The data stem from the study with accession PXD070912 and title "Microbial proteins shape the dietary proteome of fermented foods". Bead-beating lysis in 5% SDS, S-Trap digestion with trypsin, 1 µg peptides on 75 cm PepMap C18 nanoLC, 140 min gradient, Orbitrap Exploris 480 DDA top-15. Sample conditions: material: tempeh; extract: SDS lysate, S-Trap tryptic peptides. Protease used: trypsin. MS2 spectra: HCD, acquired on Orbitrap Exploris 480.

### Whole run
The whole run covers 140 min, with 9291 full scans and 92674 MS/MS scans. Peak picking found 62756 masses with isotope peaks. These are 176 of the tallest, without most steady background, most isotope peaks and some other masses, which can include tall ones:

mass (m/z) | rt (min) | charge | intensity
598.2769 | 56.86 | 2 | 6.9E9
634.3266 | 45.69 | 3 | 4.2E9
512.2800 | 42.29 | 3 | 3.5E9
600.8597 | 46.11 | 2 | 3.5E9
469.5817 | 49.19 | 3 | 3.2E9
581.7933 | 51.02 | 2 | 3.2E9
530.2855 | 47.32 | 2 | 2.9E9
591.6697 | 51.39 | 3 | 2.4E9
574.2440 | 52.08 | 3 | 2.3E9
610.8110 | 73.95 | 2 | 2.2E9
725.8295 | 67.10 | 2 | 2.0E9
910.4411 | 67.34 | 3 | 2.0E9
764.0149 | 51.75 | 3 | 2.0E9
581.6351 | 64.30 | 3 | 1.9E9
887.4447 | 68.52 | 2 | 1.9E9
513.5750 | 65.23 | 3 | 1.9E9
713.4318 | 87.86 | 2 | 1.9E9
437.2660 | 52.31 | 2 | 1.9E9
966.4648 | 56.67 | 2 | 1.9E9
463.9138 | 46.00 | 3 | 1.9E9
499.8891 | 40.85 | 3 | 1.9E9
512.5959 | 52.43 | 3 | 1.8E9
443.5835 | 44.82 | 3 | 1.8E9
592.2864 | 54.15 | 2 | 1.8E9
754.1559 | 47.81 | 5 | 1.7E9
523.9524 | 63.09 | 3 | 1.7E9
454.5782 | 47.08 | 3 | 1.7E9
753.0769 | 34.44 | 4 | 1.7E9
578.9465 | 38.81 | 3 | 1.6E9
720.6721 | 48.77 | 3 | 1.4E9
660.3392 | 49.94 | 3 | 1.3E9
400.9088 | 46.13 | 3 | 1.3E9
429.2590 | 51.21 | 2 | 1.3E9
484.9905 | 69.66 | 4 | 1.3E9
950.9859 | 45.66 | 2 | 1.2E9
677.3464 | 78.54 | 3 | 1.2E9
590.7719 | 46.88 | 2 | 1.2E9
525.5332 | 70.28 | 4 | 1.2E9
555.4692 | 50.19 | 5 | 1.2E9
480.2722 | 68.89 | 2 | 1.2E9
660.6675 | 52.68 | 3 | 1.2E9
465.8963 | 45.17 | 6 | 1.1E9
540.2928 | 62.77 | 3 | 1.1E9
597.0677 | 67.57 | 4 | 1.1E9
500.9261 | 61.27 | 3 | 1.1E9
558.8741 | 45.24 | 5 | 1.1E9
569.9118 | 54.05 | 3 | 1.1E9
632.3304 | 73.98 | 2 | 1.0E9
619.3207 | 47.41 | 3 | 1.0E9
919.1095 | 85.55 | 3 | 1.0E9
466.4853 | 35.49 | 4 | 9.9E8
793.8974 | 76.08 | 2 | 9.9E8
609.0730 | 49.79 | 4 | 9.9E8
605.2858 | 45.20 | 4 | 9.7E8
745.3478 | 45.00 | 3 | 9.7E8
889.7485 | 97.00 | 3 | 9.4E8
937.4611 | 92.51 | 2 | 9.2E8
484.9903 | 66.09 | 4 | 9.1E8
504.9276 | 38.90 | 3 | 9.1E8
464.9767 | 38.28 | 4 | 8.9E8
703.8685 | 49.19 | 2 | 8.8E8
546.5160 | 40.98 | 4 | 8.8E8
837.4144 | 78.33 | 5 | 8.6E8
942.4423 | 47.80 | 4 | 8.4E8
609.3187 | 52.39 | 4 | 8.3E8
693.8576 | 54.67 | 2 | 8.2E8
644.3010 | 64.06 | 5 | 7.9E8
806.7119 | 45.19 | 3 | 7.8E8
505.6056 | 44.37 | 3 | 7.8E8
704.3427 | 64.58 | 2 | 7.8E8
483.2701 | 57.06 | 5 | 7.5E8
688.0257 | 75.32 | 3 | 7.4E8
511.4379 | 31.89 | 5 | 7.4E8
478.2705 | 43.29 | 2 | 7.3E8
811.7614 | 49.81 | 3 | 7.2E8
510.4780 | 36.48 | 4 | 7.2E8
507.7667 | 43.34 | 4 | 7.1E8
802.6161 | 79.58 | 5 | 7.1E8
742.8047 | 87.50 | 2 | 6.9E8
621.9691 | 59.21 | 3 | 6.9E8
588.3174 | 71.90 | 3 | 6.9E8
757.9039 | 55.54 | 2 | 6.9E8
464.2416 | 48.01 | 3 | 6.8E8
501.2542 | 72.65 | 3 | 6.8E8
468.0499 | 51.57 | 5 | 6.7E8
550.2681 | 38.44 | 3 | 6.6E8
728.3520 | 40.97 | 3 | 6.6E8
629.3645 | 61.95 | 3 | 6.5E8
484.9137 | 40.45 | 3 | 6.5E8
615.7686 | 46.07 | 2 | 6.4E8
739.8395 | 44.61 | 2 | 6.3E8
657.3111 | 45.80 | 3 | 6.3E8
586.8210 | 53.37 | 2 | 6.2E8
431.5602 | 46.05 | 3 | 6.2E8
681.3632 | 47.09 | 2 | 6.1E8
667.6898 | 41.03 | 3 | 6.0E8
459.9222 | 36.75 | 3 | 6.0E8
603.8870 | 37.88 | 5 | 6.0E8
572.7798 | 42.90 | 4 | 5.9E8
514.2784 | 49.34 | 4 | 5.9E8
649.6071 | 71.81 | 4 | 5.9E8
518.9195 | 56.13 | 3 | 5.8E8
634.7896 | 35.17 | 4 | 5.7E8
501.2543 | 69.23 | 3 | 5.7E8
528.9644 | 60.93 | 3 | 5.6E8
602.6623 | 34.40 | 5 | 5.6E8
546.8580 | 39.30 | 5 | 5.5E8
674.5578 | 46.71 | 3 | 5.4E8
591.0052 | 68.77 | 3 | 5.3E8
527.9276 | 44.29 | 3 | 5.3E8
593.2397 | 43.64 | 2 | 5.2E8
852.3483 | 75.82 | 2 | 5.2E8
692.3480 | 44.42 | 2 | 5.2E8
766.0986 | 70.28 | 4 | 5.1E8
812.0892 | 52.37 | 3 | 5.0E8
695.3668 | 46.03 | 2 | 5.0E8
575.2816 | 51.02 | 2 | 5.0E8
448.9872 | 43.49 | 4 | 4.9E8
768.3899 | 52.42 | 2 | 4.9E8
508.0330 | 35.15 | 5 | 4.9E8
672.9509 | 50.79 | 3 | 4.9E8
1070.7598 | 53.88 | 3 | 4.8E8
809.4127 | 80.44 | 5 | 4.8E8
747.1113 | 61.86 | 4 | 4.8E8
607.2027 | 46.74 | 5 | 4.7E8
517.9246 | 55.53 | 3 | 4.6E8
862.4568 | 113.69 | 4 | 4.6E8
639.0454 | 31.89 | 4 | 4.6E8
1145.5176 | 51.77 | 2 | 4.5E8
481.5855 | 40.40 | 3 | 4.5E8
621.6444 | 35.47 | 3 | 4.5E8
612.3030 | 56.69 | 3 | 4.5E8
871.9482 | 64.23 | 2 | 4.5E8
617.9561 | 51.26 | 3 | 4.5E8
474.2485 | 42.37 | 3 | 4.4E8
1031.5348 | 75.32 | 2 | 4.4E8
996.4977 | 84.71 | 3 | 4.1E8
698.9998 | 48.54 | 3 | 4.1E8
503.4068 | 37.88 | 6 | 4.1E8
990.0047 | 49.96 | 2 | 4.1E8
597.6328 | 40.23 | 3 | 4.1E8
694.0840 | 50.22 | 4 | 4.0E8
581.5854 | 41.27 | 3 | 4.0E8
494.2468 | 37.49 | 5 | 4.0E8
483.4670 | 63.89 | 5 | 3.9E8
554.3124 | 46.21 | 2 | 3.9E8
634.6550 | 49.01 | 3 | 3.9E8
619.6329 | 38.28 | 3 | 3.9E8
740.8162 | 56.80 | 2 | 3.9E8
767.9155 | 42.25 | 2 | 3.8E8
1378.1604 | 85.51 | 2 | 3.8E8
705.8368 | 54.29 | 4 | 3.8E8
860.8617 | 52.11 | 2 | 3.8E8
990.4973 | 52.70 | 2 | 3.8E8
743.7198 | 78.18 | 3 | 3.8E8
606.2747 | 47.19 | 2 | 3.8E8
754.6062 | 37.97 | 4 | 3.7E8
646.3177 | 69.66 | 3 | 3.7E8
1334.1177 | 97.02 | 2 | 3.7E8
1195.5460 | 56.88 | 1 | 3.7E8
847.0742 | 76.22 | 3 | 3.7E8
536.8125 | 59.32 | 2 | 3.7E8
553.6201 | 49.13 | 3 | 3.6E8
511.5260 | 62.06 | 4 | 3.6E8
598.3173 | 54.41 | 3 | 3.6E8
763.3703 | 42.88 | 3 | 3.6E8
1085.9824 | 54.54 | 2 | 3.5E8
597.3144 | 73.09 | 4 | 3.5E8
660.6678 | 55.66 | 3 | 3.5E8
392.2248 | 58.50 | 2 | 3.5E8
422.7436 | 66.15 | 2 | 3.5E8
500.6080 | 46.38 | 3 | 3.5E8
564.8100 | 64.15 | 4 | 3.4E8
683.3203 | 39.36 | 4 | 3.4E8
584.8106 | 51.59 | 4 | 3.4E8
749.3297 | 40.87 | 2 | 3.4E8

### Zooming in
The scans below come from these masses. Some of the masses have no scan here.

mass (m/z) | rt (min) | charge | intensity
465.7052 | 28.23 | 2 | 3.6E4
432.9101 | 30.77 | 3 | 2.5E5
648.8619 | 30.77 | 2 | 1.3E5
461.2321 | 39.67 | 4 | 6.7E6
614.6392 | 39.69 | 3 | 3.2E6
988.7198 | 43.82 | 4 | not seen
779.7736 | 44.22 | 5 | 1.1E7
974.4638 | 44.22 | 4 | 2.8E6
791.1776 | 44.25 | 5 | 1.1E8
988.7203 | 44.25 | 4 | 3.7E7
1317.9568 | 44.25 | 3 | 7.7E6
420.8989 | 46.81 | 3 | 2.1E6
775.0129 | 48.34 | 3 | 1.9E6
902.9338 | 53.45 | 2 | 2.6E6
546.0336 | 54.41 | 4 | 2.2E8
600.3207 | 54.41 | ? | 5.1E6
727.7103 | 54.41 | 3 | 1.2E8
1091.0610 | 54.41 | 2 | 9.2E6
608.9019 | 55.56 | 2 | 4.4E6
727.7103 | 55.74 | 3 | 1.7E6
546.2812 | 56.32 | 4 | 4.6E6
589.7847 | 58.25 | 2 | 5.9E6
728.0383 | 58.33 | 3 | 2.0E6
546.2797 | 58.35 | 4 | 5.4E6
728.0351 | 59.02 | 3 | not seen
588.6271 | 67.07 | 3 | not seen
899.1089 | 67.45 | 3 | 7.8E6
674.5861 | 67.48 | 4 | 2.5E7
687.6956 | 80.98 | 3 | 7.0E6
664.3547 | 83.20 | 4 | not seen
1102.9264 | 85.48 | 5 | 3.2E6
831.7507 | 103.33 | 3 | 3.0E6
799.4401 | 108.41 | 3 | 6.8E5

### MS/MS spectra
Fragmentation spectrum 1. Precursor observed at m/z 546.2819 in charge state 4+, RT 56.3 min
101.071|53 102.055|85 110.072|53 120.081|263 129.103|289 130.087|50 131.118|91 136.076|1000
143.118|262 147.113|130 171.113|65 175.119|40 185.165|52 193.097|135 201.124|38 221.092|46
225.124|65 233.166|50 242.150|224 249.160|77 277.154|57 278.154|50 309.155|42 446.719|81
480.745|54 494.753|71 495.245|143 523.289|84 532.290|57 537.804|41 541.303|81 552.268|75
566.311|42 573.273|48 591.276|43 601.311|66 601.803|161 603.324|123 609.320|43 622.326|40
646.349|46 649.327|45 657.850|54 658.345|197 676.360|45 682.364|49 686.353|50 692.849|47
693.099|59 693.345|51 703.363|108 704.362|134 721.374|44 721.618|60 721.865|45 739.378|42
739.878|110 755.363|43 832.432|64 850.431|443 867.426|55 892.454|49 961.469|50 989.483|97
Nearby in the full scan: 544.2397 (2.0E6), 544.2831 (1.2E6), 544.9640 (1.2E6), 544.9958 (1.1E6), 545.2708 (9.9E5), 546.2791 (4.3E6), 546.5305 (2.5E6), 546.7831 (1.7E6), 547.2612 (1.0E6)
Annotation: y1 at 147.113; y6 at 755.363; y7²⁺ at 446.719; y8 at 989.483; y8²⁺ at 495.245; y9²⁺ at 552.268; y10²⁺ at 601.803; y11²⁺ at 658.345; y12²⁺ at 739.878; b6 at 541.303; b7 at 704.362; b8 at 867.426; y1-H2O at 129.103; y1-NH3 at 130.087; b6-H2O at 523.289; b7-H2O at 686.353; internal YL-CO at 249.160; internal YL at 277.154; internal PAGTTY at 591.276; Imm-Q at 101.071; Imm-H at 110.072; Imm-Y at 136.076
Proposed peptides:
  IPAGTTYYLVNPHDHQN(deam)LK | uncertain
  IPAGTTYYLVNPHDHQ(deam)NLK | outside chance

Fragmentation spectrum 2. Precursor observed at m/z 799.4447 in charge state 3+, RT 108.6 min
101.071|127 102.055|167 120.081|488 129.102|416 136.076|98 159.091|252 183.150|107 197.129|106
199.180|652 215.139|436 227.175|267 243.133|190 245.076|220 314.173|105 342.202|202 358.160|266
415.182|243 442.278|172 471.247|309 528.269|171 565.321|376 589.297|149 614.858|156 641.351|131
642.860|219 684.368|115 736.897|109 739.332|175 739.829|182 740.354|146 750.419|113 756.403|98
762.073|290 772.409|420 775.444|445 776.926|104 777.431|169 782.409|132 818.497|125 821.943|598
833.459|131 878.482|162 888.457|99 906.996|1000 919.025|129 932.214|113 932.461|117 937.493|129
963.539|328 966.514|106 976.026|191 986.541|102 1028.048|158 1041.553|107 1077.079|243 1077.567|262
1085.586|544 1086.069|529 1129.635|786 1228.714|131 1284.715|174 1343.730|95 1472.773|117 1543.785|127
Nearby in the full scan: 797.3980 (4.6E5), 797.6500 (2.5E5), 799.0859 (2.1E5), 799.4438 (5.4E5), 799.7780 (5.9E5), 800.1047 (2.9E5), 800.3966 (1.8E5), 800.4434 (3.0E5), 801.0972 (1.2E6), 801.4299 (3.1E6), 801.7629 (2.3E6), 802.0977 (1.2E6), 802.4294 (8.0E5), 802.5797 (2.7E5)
Annotation: y4 at 442.278; y7 at 818.497; y10 at 1129.635; y10²⁺ at 565.321; y11 at 1228.714; y11²⁺ at 614.858; y12 at 1343.730; y13 at 1472.773; y13²⁺ at 736.897; y14 at 1543.785; y14²⁺ at 772.409; y15²⁺ at 821.943; y16²⁺ at 878.482; y17²⁺ at 906.996; y18²⁺ at 963.539; y19²⁺ at 1028.048; y20²⁺ at 1085.586; b2 at 227.175; b3 at 342.202; b4 at 471.247; b6 at 641.351; y20-NH3²⁺ at 1077.079; a2 at 199.180; internal VP at 197.129; internal EL-CO at 215.139; internal EL at 243.133; internal DE at 245.076; internal LDE at 358.160; internal DELG at 415.182; Imm-E at 102.055; Imm-F at 120.081
Proposed peptides:
  LLDELGIVAEDVPVDKFTPLGR | secure

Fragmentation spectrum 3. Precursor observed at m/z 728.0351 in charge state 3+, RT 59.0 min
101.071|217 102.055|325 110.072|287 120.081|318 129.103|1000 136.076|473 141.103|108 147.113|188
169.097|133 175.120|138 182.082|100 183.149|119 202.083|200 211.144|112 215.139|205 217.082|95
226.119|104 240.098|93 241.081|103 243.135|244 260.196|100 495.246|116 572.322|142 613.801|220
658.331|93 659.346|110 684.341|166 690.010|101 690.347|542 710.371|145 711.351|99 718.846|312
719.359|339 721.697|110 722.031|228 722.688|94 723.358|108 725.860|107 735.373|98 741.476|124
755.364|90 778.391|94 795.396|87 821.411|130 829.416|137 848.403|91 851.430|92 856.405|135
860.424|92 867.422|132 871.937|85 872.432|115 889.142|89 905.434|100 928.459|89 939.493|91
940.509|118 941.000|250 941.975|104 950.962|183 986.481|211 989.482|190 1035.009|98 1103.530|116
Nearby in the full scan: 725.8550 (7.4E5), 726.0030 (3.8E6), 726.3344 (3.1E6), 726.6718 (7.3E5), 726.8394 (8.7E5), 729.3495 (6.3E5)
Annotation: y1 at 147.113; y2 at 260.196; y6 at 755.364; y8 at 989.482; y8²⁺ at 495.246; y9 at 1103.530; y11²⁺ at 658.331; y13²⁺ at 821.411; y14²⁺ at 871.937; y16²⁺ at 950.962; y17²⁺ at 986.481; y18²⁺ at 1035.009; y18³⁺ at 690.347; b2 at 211.144; b8 at 867.422; y1-H2O at 129.103; y16-H2O²⁺ at 941.975; a2 at 183.149; p-H2O³⁺ at 722.031; internal PAG at 226.119; Imm-Q at 101.071; Imm-H at 110.072; Imm-Y at 136.076; y14²⁺ iso1 at 872.432
Proposed peptides:
  IPAGTTYYLVNPHDHQN(deam)LK | favoured
  IPAGTTYYLVNPHDHQ(deam)NLK | outside chance

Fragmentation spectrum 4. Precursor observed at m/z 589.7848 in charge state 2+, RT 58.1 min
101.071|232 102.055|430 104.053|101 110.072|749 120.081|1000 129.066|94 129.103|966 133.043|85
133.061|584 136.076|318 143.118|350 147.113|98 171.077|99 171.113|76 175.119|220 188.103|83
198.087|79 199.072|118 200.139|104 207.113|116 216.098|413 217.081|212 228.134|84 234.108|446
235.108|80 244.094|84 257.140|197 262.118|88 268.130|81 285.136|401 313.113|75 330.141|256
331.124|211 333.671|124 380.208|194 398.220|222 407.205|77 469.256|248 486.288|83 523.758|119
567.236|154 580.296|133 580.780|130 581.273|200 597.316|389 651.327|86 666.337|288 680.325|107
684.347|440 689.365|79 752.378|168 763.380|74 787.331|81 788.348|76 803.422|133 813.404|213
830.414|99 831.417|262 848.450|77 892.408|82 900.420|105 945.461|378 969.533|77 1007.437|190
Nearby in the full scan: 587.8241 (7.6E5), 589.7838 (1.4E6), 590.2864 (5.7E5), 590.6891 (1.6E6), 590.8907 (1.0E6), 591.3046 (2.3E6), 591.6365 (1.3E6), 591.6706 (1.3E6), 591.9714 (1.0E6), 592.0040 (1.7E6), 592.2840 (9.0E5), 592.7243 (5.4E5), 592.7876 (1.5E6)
Annotation: y1 at 133.061; y2 at 234.108; b2 at 285.136; b3 at 398.220; b4 at 469.256; b5 at 597.316; b6 at 684.347; b7 at 831.417; b8 at 945.461; b9²⁺ at 523.758; y2-H2O at 216.098; y2-NH3 at 217.081; y3-H2O at 330.141; y3-NH3 at 331.124; b3-H2O at 380.208; b6-H2O at 666.337; b6-H2O²⁺ at 333.671; b7-H2O at 813.404; b7-H2O²⁺ at 407.205; a2 at 257.140; a7 at 803.422; p-H2O²⁺ at 580.780; p-NH3²⁺ at 581.273; internal SF-CO at 207.113; internal SF at 235.108; internal FN at 262.118; Imm-Q at 101.071; Imm-H at 110.072; Imm-F at 120.081
Proposed peptides:
  HFLAQSFNTN | secure

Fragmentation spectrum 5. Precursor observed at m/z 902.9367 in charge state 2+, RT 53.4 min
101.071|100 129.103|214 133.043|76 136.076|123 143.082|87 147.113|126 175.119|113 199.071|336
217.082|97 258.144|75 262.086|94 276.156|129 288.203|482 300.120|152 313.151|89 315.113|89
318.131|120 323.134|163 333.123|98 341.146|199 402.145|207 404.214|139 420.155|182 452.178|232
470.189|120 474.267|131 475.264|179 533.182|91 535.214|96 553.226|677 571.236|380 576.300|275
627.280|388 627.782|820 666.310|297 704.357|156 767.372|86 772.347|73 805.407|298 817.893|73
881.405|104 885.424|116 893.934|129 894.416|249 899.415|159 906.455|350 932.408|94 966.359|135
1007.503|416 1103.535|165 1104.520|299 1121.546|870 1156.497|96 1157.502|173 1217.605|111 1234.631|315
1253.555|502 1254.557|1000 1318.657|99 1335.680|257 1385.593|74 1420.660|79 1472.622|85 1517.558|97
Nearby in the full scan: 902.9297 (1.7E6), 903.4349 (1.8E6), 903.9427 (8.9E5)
Annotation: y1 at 147.113; y2 at 276.156; y3 at 404.214; y5 at 576.300; y6 at 704.357; y7 at 805.407; y8 at 906.455; y9 at 1007.503; y10 at 1121.546; y11 at 1234.631; y12 at 1335.680; b4 at 341.146; b5 at 470.189; b6 at 571.236; b9 at 899.415; y1-H2O at 129.103; y2-H2O at 258.144; y10-H2O at 1103.535; y10-NH3 at 1104.520; y11-NH3 at 1217.605; y12-NH3 at 1318.657; y14-H2O²⁺ at 767.372; b4-H2O at 323.134; b5-H2O at 452.178; b6-H2O at 553.226; b7-H2O at 666.310; b9-H2O at 881.405; a4 at 313.151; p-H2O²⁺ at 893.934; p-NH3²⁺ at 894.416; internal AA at 143.082; internal SE-H2O at 199.071; internal SE at 217.082; internal SET-H2O at 300.120; internal SET at 318.131; Imm-Q at 101.071
Proposed peptides:
  (pyro)-QAASETLNTTTQTAQEK | secure

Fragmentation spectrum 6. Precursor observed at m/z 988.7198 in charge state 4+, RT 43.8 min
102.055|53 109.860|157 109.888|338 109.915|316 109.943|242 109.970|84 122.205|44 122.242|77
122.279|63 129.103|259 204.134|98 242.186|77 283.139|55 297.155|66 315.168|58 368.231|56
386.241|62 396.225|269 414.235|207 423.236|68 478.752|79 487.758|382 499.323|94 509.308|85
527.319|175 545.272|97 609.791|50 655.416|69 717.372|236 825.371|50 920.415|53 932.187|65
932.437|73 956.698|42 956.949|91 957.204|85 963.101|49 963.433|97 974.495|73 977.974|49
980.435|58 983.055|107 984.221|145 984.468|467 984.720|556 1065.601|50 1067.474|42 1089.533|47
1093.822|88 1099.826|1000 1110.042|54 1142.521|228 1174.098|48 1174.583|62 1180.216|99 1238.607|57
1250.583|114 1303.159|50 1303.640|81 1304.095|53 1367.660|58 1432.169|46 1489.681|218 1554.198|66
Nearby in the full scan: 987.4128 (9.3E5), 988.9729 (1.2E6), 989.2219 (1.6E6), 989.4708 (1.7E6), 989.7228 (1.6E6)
Annotation: y2 at 204.134; y6 at 717.372; y7²⁺ at 423.236; y8 at 974.495; y8²⁺ at 487.758; y9 at 1089.533; y9²⁺ at 545.272; y10²⁺ at 609.791; y23³⁺ at 963.101; y26³⁺ at 1067.474; y27³⁺ at 1099.826; y28³⁺ at 1142.521; y29³⁺ at 1180.216; b4 at 315.168; b5 at 414.235; b6 at 527.319; b7 at 655.416; b11 at 1065.601; b21²⁺ at 1174.098; b22²⁺ at 1238.607; b24²⁺ at 1367.660; b25²⁺ at 1432.169; b26²⁺ at 1489.681; b27²⁺ at 1554.198; y1-H2O at 129.103; y8-H2O²⁺ at 478.752; b4-H2O at 297.155; b5-H2O at 396.225; b6-H2O at 509.308; b8-NH3²⁺ at 368.231; a5 at 386.241; a6 at 499.323; p-H2O⁴⁺ at 984.221; p-NH3⁴⁺ at 984.468; internal IK at 242.186; Imm-E at 102.055; y23³⁺ iso1 at 963.433; p-NH3⁴⁺ iso1 at 984.720
Proposed peptides:
  GGLSVIKPPTDEQQQRPQEEEEEEEDEKPQC(cam)KGK | probable

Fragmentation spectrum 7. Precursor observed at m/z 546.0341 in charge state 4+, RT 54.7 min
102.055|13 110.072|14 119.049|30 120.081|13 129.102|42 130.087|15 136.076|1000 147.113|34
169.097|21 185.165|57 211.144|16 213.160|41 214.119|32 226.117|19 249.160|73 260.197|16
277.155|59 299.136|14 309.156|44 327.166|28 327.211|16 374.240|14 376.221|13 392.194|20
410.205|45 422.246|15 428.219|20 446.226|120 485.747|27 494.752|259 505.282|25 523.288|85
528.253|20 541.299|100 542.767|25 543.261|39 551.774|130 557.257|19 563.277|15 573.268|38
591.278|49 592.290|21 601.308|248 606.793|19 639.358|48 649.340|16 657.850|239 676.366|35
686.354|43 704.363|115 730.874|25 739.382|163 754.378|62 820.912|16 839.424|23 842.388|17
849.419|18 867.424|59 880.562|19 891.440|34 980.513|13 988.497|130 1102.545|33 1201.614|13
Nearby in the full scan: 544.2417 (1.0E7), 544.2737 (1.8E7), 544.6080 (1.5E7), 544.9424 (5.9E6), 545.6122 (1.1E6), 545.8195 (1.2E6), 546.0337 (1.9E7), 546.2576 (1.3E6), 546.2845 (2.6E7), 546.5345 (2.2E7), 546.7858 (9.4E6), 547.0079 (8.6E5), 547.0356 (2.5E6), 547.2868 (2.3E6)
Annotation: y1 at 147.113; y2 at 260.197; y3 at 374.240; y5 at 639.358; y6 at 754.378; y7 at 891.440; y7²⁺ at 446.226; y8 at 988.497; y8²⁺ at 494.752; y9 at 1102.545; y9²⁺ at 551.774; y10 at 1201.614; y10²⁺ at 601.308; y11²⁺ at 657.850; y12²⁺ at 739.382; y13²⁺ at 820.912; b2 at 211.144; b6 at 541.299; b7 at 704.363; b8 at 867.424; b9 at 980.513; y1-H2O at 129.102; y1-NH3 at 130.087; y8-H2O²⁺ at 485.747; y9-H2O²⁺ at 542.767; y9-NH3²⁺ at 543.261; y11-NH3²⁺ at 649.340; y12-NH3²⁺ at 730.874; b6-H2O at 523.288; b7-H2O at 686.354; b8-H2O at 849.419; a7 at 676.366; internal PA at 169.097; internal LV-CO at 185.165; internal LV at 213.160; internal VN at 214.119; internal PAG at 226.117; internal YL-CO at 249.160; internal YL at 277.155; internal PAGT at 327.166; internal YLV at 376.221; internal PAGTTY at 591.278; Imm-H at 110.072; Imm-Y at 136.076
Proposed peptides:
  IPAGTTYYLVNPHDHQNLK | secure

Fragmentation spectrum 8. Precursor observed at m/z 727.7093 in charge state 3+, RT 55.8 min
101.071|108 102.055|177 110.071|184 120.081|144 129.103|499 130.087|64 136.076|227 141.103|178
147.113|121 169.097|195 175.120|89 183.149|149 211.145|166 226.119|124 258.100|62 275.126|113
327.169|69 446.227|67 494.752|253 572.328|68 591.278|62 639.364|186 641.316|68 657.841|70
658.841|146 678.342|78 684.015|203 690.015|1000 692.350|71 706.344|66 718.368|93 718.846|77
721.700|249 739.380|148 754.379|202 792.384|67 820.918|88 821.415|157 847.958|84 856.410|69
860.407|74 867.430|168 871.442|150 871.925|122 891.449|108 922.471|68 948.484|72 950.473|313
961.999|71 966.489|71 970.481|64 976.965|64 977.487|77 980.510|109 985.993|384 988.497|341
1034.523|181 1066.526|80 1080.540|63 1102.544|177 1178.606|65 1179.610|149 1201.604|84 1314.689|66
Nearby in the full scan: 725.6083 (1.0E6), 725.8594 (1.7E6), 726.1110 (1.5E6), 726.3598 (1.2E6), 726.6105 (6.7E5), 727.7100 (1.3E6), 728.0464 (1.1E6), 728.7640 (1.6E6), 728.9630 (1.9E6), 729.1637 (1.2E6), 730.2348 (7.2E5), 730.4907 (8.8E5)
Same neutral mass as scan 7, at another charge. Shared peaks include that scan's y7²⁺, y8, y8²⁺, y9, y10, y11²⁺, y12²⁺ and y13²⁺.
Annotation: y1 at 147.113; y5 at 639.364; y6 at 754.379; y7 at 891.449; y7²⁺ at 446.227; y8 at 988.497; y8²⁺ at 494.752; y9 at 1102.544; y10 at 1201.604; y11 at 1314.689; y11²⁺ at 657.841; y12²⁺ at 739.380; y13²⁺ at 820.918; y14²⁺ at 871.442; y16²⁺ at 950.473; y17²⁺ at 985.993; y18²⁺ at 1034.523; y18³⁺ at 690.015; b2 at 211.145; b8 at 867.430; b9 at 980.510; y1-H2O at 129.103; y1-NH3 at 130.087; y8-H2O at 970.481; y17-H2O²⁺ at 976.965; y17-NH3²⁺ at 977.487; a2 at 183.149; p-H2O³⁺ at 721.700; internal PA-CO at 141.103; internal PA at 169.097; internal PAG at 226.119; internal PAGT at 327.169; internal PAGTTY at 591.278; Imm-Q at 101.071; Imm-H at 110.071; Imm-Y at 136.076; y13²⁺ iso1 at 821.415
Proposed peptides:
  IPAGTTYYLVNPHDHQNLK | secure

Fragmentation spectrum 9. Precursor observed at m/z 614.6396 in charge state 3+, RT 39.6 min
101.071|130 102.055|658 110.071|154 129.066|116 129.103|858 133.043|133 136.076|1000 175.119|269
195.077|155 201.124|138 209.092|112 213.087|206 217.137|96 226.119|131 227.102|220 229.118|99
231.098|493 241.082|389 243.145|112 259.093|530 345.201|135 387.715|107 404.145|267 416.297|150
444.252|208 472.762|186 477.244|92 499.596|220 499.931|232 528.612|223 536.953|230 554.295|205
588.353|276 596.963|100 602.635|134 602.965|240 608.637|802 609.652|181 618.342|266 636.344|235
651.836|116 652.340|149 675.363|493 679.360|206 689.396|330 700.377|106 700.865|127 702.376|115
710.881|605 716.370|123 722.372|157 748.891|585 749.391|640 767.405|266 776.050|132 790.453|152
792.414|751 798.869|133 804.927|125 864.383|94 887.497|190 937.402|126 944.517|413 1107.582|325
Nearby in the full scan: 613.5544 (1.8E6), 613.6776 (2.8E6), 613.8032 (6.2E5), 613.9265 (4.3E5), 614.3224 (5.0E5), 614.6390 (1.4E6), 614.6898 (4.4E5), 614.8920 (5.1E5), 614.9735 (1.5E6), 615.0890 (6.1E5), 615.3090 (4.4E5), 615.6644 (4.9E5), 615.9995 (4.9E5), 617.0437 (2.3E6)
Annotation: y1 at 175.119; y3 at 416.297; y5 at 588.353; y6 at 689.396; y6²⁺ at 345.201; y8 at 887.497; y8²⁺ at 444.252; y9 at 944.517; y9²⁺ at 472.762; y10 at 1107.582; y10²⁺ at 554.295; y11²⁺ at 618.342; y12²⁺ at 675.363; y13²⁺ at 710.881; y14²⁺ at 792.414; y14³⁺ at 528.612; b2 at 259.093; b2-H2O at 241.082; b3-H2O at 404.145; b8-H2O at 937.402; a1 at 102.055; a2 at 231.098; p-H2O³⁺ at 608.637; internal NK at 243.145; internal YANK at 477.244; Imm-Y at 136.076
Proposed peptides:
  EEYANKYGPTTGDKIR | secure

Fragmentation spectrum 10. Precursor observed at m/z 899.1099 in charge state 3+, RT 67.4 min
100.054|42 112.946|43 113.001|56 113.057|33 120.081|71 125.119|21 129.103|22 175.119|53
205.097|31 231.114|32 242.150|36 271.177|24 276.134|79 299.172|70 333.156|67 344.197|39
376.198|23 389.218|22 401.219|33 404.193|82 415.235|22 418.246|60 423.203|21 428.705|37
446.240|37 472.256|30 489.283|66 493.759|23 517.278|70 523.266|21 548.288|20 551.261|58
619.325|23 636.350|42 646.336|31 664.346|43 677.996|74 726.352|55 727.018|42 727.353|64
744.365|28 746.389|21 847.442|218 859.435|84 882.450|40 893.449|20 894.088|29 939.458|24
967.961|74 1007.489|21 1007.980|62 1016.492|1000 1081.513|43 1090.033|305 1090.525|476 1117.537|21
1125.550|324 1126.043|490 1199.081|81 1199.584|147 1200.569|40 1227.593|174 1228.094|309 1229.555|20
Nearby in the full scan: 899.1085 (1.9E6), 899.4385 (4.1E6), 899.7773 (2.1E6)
Annotation: y1 at 175.119; y8²⁺ at 493.759; y12²⁺ at 746.389; y14²⁺ at 859.435; y15²⁺ at 939.458; y17²⁺ at 1016.492; y18²⁺ at 1090.033; y19²⁺ at 1125.550; y20²⁺ at 1199.081; y21²⁺ at 1227.593; b3 at 242.150; b4 at 299.172; b5 at 446.240; b6 at 517.278; b7 at 664.346; b18²⁺ at 967.961; y6-NH3 at 744.365; y17-H2O²⁺ at 1007.489; y17-NH3²⁺ at 1007.980; y18-NH3²⁺ at 1081.513; b7-H2O at 646.336; a4 at 271.177; a5 at 418.246; a6 at 489.283; a7 at 636.350; internal GF at 205.097; internal GFA at 276.134; internal AIGF at 389.218; internal GFAF at 423.203; Imm-F at 120.081; y19²⁺ iso1 at 1126.043; y20²⁺ iso1 at 1199.584; y21²⁺ iso1 at 1228.094
Proposed peptides:
  GAIGFAFPGC(cam)PETFEKPQQQSSRR | secure

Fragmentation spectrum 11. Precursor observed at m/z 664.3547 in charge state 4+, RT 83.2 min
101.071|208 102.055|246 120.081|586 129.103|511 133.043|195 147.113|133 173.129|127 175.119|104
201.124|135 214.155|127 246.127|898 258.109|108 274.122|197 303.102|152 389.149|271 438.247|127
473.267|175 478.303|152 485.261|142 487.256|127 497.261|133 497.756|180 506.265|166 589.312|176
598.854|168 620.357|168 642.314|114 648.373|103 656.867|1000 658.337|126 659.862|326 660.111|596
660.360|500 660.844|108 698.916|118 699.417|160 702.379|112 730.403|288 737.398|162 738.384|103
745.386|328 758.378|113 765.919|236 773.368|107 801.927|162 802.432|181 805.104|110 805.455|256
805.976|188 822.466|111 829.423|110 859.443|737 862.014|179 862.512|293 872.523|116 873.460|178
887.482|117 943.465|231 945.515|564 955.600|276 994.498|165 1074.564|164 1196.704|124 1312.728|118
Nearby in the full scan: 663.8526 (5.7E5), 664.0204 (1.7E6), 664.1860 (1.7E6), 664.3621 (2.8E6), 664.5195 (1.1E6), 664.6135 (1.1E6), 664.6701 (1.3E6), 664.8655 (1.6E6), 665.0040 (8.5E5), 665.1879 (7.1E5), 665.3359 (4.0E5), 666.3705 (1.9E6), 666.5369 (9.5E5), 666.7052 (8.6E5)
Annotation: y1 at 147.113; y7 at 872.523; y12 at 1312.728; y12²⁺ at 656.867; y12³⁺ at 438.247; y13²⁺ at 730.403; y14²⁺ at 765.919; y15²⁺ at 822.466; y21³⁺ at 805.104; b8²⁺ at 506.265; y1-H2O at 129.103; b6-NH3 at 737.398; b8-NH3 at 994.498; b8-H2O²⁺ at 497.261; b8-NH3²⁺ at 497.756; a1 at 101.071; a2 at 214.155; p-H2O⁴⁺ at 659.862; p-NH3⁴⁺ at 660.111; Imm-E at 102.055; Imm-F at 120.081; p-NH3⁴⁺ iso1 at 660.360
Proposed peptides:
  QIERQVQELAFPGSAQDVERLLK | probable
Likely interfering peptide: FRLPEDANPNQISC(cam)TLENGVLNVTVPKVEKKPENK, charge 6, m/z 663.85; its peaks: y4 at 487.256; b7 at 829.423; b8 at 943.465; y10 at 1196.704

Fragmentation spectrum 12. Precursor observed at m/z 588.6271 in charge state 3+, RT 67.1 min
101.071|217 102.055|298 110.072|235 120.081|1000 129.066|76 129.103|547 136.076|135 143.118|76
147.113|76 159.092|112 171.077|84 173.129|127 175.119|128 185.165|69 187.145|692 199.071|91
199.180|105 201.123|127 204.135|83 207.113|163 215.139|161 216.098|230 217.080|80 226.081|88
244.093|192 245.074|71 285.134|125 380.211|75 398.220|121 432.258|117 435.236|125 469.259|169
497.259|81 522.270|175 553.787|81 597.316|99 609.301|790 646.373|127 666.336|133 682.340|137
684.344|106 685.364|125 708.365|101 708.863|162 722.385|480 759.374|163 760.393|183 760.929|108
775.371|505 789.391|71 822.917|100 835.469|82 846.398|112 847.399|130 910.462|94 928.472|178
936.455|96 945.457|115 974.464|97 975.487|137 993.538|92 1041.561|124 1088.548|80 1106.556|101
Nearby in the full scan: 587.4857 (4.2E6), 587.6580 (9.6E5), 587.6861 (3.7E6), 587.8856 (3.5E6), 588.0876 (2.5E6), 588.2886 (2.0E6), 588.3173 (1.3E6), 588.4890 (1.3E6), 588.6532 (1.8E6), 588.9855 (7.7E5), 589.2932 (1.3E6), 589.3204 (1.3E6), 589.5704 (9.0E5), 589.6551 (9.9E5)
Annotation: y1 at 147.113; y2 at 204.135; y8 at 936.455; y10 at 1106.556; y10²⁺ at 553.787; y12²⁺ at 682.340; y14²⁺ at 775.371; b2 at 215.139; y1-H2O at 129.103; y10-H2O at 1088.548; y15-H2O²⁺ at 822.917; a2 at 187.145; Imm-E at 102.055; Imm-W at 159.092
Proposed peptides:
  TLGEWAGLC(cam)KIDSEGK | probable
Likely interfering peptide: HFLAQSFNTNEDIAEKLQSPDDERK, charge 5, m/z 587.29; its peaks: b2 at 285.134; b3 at 398.220; y3 at 432.258; b4 at 469.259; b5 at 597.316; y7 at 846.398; b8 at 945.457

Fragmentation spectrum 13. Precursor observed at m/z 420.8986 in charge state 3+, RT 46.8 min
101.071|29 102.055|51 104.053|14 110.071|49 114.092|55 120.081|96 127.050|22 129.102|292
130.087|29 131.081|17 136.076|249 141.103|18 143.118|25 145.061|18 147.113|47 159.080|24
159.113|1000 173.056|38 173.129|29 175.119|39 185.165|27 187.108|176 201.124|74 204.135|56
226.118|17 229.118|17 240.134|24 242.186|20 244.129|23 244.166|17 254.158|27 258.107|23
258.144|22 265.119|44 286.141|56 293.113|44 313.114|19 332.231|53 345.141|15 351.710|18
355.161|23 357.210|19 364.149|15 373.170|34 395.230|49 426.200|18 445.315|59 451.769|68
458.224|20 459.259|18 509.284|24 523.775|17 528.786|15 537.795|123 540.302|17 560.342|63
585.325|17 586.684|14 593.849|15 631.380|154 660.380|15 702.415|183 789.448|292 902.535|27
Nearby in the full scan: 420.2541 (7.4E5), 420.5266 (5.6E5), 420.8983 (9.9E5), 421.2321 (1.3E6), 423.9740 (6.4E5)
Annotation: y1 at 147.113; y2 at 204.135; y3 at 332.231; y4 at 445.315; y5 at 560.342; y6 at 631.380; y7 at 702.415; y7²⁺ at 351.710; y8 at 789.448; y8²⁺ at 395.230; y9 at 902.535; y9²⁺ at 451.769; y10²⁺ at 509.284; y11²⁺ at 537.795; b2 at 187.108; b3 at 244.129; y1-H2O at 129.102; y1-NH3 at 130.087; y11-H2O²⁺ at 528.786; b3-H2O at 226.118; a2 at 159.113; internal GD-CO at 145.061; internal GD at 173.056; internal LS-CO at 173.129; internal LS at 201.124; internal DL at 229.118; internal LK at 242.186; internal AAD at 258.107; internal GDL at 286.141; internal SAAD at 345.141; internal GDLS at 373.170
Proposed peptides:
  SVGDLSAADLKGK | secure

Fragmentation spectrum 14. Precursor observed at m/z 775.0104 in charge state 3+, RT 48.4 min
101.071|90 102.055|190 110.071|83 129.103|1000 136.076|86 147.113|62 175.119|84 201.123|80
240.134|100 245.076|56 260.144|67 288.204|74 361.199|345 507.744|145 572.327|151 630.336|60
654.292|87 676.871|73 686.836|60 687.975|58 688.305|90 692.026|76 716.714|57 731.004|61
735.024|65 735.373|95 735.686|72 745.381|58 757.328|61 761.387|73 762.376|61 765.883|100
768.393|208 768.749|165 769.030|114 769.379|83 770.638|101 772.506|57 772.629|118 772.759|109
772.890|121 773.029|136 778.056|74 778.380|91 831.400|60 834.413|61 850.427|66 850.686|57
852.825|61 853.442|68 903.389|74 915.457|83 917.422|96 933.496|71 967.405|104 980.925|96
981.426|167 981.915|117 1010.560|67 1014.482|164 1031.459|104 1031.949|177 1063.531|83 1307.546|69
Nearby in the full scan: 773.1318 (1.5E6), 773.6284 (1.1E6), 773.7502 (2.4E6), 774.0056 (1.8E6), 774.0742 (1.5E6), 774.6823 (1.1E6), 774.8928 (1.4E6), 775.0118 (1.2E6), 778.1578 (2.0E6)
Annotation: y1 at 175.119; y2 at 361.199; y7 at 917.422; y8 at 1014.482; y8²⁺ at 507.744; y12²⁺ at 757.328; y15²⁺ at 967.405; y16²⁺ at 1031.459; b2 at 260.144; b10 at 1307.546; b16²⁺ at 980.925; internal PPASWD at 654.292; Imm-Q at 101.071; Imm-E at 102.055; Imm-H at 110.071; Imm-Y at 136.076; b16²⁺ iso1 at 981.426
Proposed peptides:
  MKKEQYSC(cam)DHPPASWDWR picked at isotope +2 | favoured

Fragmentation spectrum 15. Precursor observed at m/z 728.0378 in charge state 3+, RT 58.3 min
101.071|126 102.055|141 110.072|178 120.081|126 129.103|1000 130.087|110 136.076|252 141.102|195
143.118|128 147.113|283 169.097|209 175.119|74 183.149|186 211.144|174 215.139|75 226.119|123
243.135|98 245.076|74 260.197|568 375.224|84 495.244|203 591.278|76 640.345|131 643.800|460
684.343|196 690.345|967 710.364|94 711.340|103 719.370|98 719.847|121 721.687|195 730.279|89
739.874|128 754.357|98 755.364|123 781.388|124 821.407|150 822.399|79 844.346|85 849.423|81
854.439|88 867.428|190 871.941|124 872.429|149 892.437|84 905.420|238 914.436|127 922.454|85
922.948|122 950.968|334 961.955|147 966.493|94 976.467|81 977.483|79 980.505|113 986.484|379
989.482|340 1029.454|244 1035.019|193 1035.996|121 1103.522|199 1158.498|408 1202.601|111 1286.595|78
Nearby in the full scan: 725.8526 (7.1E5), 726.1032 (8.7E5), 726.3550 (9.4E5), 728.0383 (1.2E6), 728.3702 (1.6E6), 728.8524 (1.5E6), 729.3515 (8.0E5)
Relative to scan 7, this peptide measures about 0.98 Da heavier. Shared peaks include scan 7's b2, b8, b9, y1 and y2. Shifted by that mass: that scan's y3 to 375.224, y5 to 640.345, y6 to 755.364, y7 to 892.437, y8 to 989.482.
Annotation: y1 at 147.113; y2 at 260.197; y3 at 375.224; y5 at 640.345; y6 at 755.364; y7 at 892.437; y8 at 989.482; y8²⁺ at 495.244; y9 at 1103.522; y10 at 1202.601; y12²⁺ at 739.874; y13²⁺ at 821.407; y14²⁺ at 871.941; y15²⁺ at 922.454; y16²⁺ at 950.968; y17²⁺ at 986.484; y18²⁺ at 1035.019; y18³⁺ at 690.345; b2 at 211.144; b8 at 867.428; b9 at 980.505; b17²⁺ at 961.955; y1-H2O at 129.103; y1-NH3 at 130.087; y17-H2O²⁺ at 977.483; b8-H2O at 849.423; a2 at 183.149; internal PA-CO at 141.102; internal PA at 169.097; internal PAG at 226.119; internal PAGTTY at 591.278; Imm-Q at 101.071; Imm-H at 110.072; Imm-Y at 136.076; y15²⁺ iso1 at 922.948
Proposed peptides:
  IPAGTTYYLVNPHDHQN(deam)LK | secure

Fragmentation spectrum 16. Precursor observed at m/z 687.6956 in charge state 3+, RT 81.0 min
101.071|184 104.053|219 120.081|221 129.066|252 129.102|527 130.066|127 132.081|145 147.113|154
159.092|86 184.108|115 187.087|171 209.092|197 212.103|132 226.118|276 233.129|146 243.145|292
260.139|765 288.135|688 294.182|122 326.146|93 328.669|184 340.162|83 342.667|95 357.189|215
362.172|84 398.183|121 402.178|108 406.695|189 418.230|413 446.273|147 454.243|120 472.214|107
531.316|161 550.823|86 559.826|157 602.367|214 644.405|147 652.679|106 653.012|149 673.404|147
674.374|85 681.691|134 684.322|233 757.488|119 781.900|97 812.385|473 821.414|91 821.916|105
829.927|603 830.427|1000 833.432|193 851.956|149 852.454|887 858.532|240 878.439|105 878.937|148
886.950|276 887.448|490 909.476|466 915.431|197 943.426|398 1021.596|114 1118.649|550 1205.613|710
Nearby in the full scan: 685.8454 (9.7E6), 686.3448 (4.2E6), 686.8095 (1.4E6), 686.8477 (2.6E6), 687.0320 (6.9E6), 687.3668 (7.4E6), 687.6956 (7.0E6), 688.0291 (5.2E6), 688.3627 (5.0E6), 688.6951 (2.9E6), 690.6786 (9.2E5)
Annotation: y1 at 147.113; y4 at 418.230; y5 at 531.316; y6 at 644.405; y7 at 757.488; y8 at 858.532; y9 at 1021.596; y10 at 1118.649; y10²⁺ at 559.826; b6 at 684.322; b6²⁺ at 342.667; b7 at 812.385; b7²⁺ at 406.695; b8 at 943.426; b8²⁺ at 472.214; y1-H2O at 129.102; y10-H2O²⁺ at 550.823; y16-NH3²⁺ at 887.448; b7-NH3²⁺ at 398.183; a8 at 915.431; p-H2O³⁺ at 681.691; internal PYT at 362.172; Imm-Q at 101.071; Imm-M at 104.053
Proposed peptides:
  NRC(cam)GPVQMPYTLLLPSSK | secure

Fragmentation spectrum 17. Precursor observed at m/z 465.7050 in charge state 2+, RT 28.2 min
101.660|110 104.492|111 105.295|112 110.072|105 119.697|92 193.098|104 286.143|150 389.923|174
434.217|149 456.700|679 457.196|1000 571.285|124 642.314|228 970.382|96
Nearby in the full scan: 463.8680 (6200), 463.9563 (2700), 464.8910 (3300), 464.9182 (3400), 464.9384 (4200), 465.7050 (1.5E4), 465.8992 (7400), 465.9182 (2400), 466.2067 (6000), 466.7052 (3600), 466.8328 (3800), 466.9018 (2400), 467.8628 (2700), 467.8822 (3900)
Annotation: y3 at 434.217; y4 at 571.285; y4²⁺ at 286.143; y5 at 642.314; p-H2O²⁺ at 456.700; p-NH3²⁺ at 457.196; Imm-H at 110.072
Proposed peptides:
  QC(cam)AHVC(cam)R | secure

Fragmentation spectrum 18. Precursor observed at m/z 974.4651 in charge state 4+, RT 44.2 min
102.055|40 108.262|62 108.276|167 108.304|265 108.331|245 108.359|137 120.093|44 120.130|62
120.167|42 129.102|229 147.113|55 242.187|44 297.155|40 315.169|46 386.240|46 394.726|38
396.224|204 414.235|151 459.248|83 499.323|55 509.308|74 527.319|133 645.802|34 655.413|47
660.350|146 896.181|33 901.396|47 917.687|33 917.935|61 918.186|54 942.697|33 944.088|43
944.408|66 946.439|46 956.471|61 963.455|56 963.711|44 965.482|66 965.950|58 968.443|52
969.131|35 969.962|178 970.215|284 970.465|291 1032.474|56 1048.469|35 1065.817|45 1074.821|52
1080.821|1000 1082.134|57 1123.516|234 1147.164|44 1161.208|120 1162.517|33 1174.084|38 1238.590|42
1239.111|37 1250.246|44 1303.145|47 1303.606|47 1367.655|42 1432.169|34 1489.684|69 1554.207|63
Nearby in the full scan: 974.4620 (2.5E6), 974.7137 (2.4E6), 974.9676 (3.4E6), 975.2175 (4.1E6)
Relative to scan 6, this peptide measures about 57.02 Da lighter. Recurring here: that scan's b6, b7, b21²⁺, b22²⁺, b24²⁺, b25²⁺, b26²⁺ and b27²⁺. Shifted by that mass, divided by the ion's charge: scan 6's y2 to 147.113 (y1 here), y6 to 660.350, y7²⁺ to 394.726, y8²⁺ to 459.248, y23³⁺ to 944.088.
Annotation: y1 at 147.113; y6 at 660.350; y7²⁺ at 394.726; y8²⁺ at 459.248; y11²⁺ at 645.802; y23³⁺ at 944.088; y26³⁺ at 1048.469; y27³⁺ at 1080.821; y28³⁺ at 1123.516; y29³⁺ at 1161.208; y31⁴⁺ at 917.687; b4 at 315.169; b5 at 414.235; b6 at 527.319; b7 at 655.413; b21²⁺ at 1174.084; b22²⁺ at 1238.590; b24²⁺ at 1367.655; b25²⁺ at 1432.169; b26²⁺ at 1489.684; b27²⁺ at 1554.207; b33³⁺ at 1250.246; y1-H2O at 129.102; b4-H2O at 297.155; b5-H2O at 396.224; b6-H2O at 509.308; a5 at 386.240; a6 at 499.323; p-H2O⁴⁺ at 969.962; p-NH3⁴⁺ at 970.215; internal IK at 242.187; Imm-E at 102.055; y31⁴⁺ iso1 at 917.935; y31⁴⁺ iso2 at 918.186; p-NH3⁴⁺ iso1 at 970.465
Proposed peptides:
  GGLSVIKPPTDEQQQRPQEEEEEEEDEKPQCKGK | probable

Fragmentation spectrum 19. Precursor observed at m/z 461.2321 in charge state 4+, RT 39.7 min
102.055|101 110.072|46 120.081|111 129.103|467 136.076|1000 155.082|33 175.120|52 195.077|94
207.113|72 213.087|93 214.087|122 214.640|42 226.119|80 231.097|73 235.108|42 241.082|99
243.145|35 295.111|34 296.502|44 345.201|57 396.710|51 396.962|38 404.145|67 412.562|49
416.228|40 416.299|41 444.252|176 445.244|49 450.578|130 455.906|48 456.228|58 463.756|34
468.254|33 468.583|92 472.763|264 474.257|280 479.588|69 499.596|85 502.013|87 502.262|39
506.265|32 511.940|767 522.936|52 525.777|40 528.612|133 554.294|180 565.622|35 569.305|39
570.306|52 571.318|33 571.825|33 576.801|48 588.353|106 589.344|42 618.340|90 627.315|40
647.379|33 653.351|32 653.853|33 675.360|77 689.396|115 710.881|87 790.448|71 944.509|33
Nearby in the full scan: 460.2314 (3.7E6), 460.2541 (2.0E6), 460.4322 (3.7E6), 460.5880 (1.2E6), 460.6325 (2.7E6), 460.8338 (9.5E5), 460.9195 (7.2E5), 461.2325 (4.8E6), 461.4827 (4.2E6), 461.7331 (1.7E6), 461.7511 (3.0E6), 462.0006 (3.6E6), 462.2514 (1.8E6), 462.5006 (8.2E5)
The same neutral mass as scan 9, in a different charge state and at about the same time. The peaks in common include scan 9's y8²⁺, y9, y9²⁺, y10²⁺, y11²⁺, y12²⁺, y13²⁺ and y14³⁺.
Annotation: y1 at 175.120; y3 at 416.299; y5 at 588.353; y6 at 689.396; y6²⁺ at 345.201; y7 at 790.448; y8²⁺ at 444.252; y8³⁺ at 296.502; y9 at 944.509; y9²⁺ at 472.763; y10²⁺ at 554.294; y11²⁺ at 618.340; y11³⁺ at 412.562; y12²⁺ at 675.360; y12³⁺ at 450.578; y13²⁺ at 710.881; y13³⁺ at 474.257; y14³⁺ at 528.612; y14⁴⁺ at 396.710; y5-NH3 at 571.318; y9-H2O²⁺ at 463.756; b2-H2O at 241.082; b3-H2O at 404.145; a1 at 102.055; a2 at 231.097; internal GP at 155.082; internal YA-CO at 207.113; internal YA at 235.108; internal NK at 243.145; Imm-Y at 136.076; y14⁴⁺ iso1 at 396.962
Proposed peptides:
  EEYANKYGPTTGDKIR | secure

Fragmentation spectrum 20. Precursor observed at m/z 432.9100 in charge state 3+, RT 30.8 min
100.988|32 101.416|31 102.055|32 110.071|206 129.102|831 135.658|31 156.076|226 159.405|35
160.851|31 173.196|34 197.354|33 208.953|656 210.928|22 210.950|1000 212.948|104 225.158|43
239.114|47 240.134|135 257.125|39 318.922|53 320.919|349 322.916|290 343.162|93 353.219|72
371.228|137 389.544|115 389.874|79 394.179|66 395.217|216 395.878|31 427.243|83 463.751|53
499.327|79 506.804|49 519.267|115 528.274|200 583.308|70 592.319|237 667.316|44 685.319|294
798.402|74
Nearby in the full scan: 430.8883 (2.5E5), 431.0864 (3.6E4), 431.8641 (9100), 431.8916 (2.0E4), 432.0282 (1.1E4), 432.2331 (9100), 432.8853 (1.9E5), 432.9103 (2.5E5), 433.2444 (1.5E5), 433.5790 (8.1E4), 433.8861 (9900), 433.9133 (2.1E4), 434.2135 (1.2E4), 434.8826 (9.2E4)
Annotation: y1 at 156.076; y2 at 257.125; y3 at 394.179; y6 at 685.319; y6²⁺ at 343.162; y7 at 798.402; y8²⁺ at 463.751; y9²⁺ at 528.274; y10²⁺ at 592.319; y10³⁺ at 395.217; b3 at 371.228; b4 at 499.327; y2-H2O at 239.114; y6-H2O at 667.316; y9-H2O²⁺ at 519.267; y10-H2O²⁺ at 583.308; b2-NH3 at 225.158; b3-H2O at 353.219; Imm-E at 102.055; Imm-H at 110.071
Proposed peptides:
  IKEKLPGHHTH | secure

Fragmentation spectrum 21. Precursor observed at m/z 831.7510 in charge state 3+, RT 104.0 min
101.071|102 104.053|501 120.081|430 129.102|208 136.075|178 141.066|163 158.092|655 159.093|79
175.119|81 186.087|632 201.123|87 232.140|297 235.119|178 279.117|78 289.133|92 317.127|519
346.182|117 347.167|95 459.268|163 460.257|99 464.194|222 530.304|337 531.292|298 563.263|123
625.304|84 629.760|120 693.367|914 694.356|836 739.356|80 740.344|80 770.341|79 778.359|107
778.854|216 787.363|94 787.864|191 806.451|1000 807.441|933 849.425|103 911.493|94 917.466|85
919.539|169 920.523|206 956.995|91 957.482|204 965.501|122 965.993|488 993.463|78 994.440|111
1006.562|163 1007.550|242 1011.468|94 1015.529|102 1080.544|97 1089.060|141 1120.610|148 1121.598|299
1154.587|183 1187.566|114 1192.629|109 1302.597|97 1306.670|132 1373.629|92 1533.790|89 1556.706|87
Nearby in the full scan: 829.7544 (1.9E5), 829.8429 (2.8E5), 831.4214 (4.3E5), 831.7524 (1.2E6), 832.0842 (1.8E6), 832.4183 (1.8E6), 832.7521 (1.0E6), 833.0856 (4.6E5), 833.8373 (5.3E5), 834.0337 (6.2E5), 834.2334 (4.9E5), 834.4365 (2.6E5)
Annotation: y1 at 175.119; y2 at 232.140; y3 at 346.182; y4 at 459.268; y5 at 530.304; y6 at 693.367; y7 at 806.451; y8 at 919.539; y9 at 1006.562; y10 at 1120.610; y17²⁺ at 965.501; b2 at 186.087; b3 at 317.127; b4 at 464.194; b5 at 563.263; b10 at 1187.566; b14²⁺ at 787.363; y17-NH3²⁺ at 956.995; b14-NH3 at 1556.706; b14-H2O²⁺ at 778.359; b14-NH3²⁺ at 778.854; a2 at 158.092; a3 at 289.133; internal SI at 201.123; internal PH at 235.119; internal MF at 279.117; internal PHYNL at 625.304; internal PHYNLN at 739.356; Imm-M at 104.053; Imm-F at 120.081; Imm-Y at 136.075; b14²⁺ iso1 at 787.864
Proposed peptides:
  NAMFVPHYNLNANSIIYALNGR picked at isotope +1 | probable

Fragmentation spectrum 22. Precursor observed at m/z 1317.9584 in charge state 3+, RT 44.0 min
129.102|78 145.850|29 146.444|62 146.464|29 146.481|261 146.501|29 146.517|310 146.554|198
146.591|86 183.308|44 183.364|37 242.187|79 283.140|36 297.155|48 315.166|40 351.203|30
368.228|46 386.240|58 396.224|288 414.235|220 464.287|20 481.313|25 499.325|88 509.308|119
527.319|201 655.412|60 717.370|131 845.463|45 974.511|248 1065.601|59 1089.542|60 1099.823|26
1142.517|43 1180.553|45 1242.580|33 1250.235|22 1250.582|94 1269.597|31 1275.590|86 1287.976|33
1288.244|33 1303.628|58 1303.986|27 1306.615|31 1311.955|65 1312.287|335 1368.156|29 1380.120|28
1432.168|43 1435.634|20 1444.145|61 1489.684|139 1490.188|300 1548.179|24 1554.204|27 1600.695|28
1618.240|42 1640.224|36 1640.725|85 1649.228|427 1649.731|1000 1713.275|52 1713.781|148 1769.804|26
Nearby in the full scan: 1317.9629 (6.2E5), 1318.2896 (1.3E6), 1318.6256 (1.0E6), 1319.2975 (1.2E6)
Same neutral mass as scan 6, at another charge and at about the same time. Shared peaks include that scan's b7, b11, b25²⁺, b26²⁺, b27²⁺, y6, y8 and y9.
Annotation: y6 at 717.370; y7 at 845.463; y8 at 974.511; y9 at 1089.542; y23²⁺ at 1444.145; y26²⁺ at 1600.695; y27²⁺ at 1649.228; y28²⁺ at 1713.275; y29²⁺ at 1769.804; b4 at 315.166; b5 at 414.235; b6 at 527.319; b7 at 655.412; b11 at 1065.601; b25²⁺ at 1432.168; b26²⁺ at 1489.684; b27²⁺ at 1554.204; b28²⁺ at 1618.240; y1-H2O at 129.102; y23-NH3²⁺ at 1435.634; y27-H2O²⁺ at 1640.224; y27-NH3²⁺ at 1640.725; b4-H2O at 297.155; b5-H2O at 396.224; b6-H2O at 509.308; b8-NH3²⁺ at 368.228; a5 at 386.240; a6 at 499.325; p-H2O³⁺ at 1311.955; p-NH3³⁺ at 1312.287; internal IK at 242.187; b26²⁺ iso1 at 1490.188; y27²⁺ iso1 at 1649.731; y28²⁺ iso1 at 1713.781
Proposed peptides:
  GGLSVIKPPTDEQQQRPQEEEEEEEDEKPQC(cam)KGK | probable

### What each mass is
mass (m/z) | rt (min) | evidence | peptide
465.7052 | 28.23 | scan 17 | QC(cam)AHVC(cam)R
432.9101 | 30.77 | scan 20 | IKEKLPGHHTH
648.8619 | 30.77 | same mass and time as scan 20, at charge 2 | IKEKLPGHHTH
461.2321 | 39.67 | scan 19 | EEYANKYGPTTGDKIR
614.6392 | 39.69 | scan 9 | EEYANKYGPTTGDKIR
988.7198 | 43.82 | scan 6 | GGLSVIKPPTDEQQQRPQEEEEEEEDEKPQC(cam)KGK
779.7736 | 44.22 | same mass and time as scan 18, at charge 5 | GGLSVIKPPTDEQQQRPQEEEEEEEDEKPQCKGK
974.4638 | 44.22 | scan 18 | GGLSVIKPPTDEQQQRPQEEEEEEEDEKPQCKGK
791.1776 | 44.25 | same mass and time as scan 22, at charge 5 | GGLSVIKPPTDEQQQRPQEEEEEEEDEKPQC(cam)KGK
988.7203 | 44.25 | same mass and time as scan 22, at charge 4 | GGLSVIKPPTDEQQQRPQEEEEEEEDEKPQC(cam)KGK
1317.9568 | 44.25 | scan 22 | GGLSVIKPPTDEQQQRPQEEEEEEEDEKPQC(cam)KGK
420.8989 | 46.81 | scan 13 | SVGDLSAADLKGK
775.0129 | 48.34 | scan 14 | MKKEQYSC(cam)DHPPASWDWR picked at isotope +2 (uncertain)
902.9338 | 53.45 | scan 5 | (pyro)-QAASETLNTTTQTAQEK
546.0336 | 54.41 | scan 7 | IPAGTTYYLVNPHDHQNLK
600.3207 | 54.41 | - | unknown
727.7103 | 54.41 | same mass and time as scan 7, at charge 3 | IPAGTTYYLVNPHDHQNLK
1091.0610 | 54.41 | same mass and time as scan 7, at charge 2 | IPAGTTYYLVNPHDHQNLK
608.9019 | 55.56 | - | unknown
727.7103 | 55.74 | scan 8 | IPAGTTYYLVNPHDHQNLK
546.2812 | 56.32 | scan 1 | IPAGTTYYLVNPHDHQN(deam)LK (site uncertain)
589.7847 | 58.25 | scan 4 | HFLAQSFNTN
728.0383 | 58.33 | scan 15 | IPAGTTYYLVNPHDHQN(deam)LK
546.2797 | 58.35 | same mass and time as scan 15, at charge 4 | IPAGTTYYLVNPHDHQN(deam)LK
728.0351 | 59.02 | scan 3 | IPAGTTYYLVNPHDHQN(deam)LK (site uncertain)
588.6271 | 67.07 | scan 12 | TLGEWAGLC(cam)KIDSEGK
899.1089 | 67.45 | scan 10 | GAIGFAFPGC(cam)PETFEKPQQQSSRR
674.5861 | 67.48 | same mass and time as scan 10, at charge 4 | GAIGFAFPGC(cam)PETFEKPQQQSSRR
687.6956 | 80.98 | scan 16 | NRC(cam)GPVQMPYTLLLPSSK
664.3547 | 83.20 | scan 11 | QIERQVQELAFPGSAQDVERLLK
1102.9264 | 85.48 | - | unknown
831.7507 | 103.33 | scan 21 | NAMFVPHYNLNANSIIYALNGR picked at isotope +1
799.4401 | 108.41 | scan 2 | LLDELGIVAEDVPVDKFTPLGR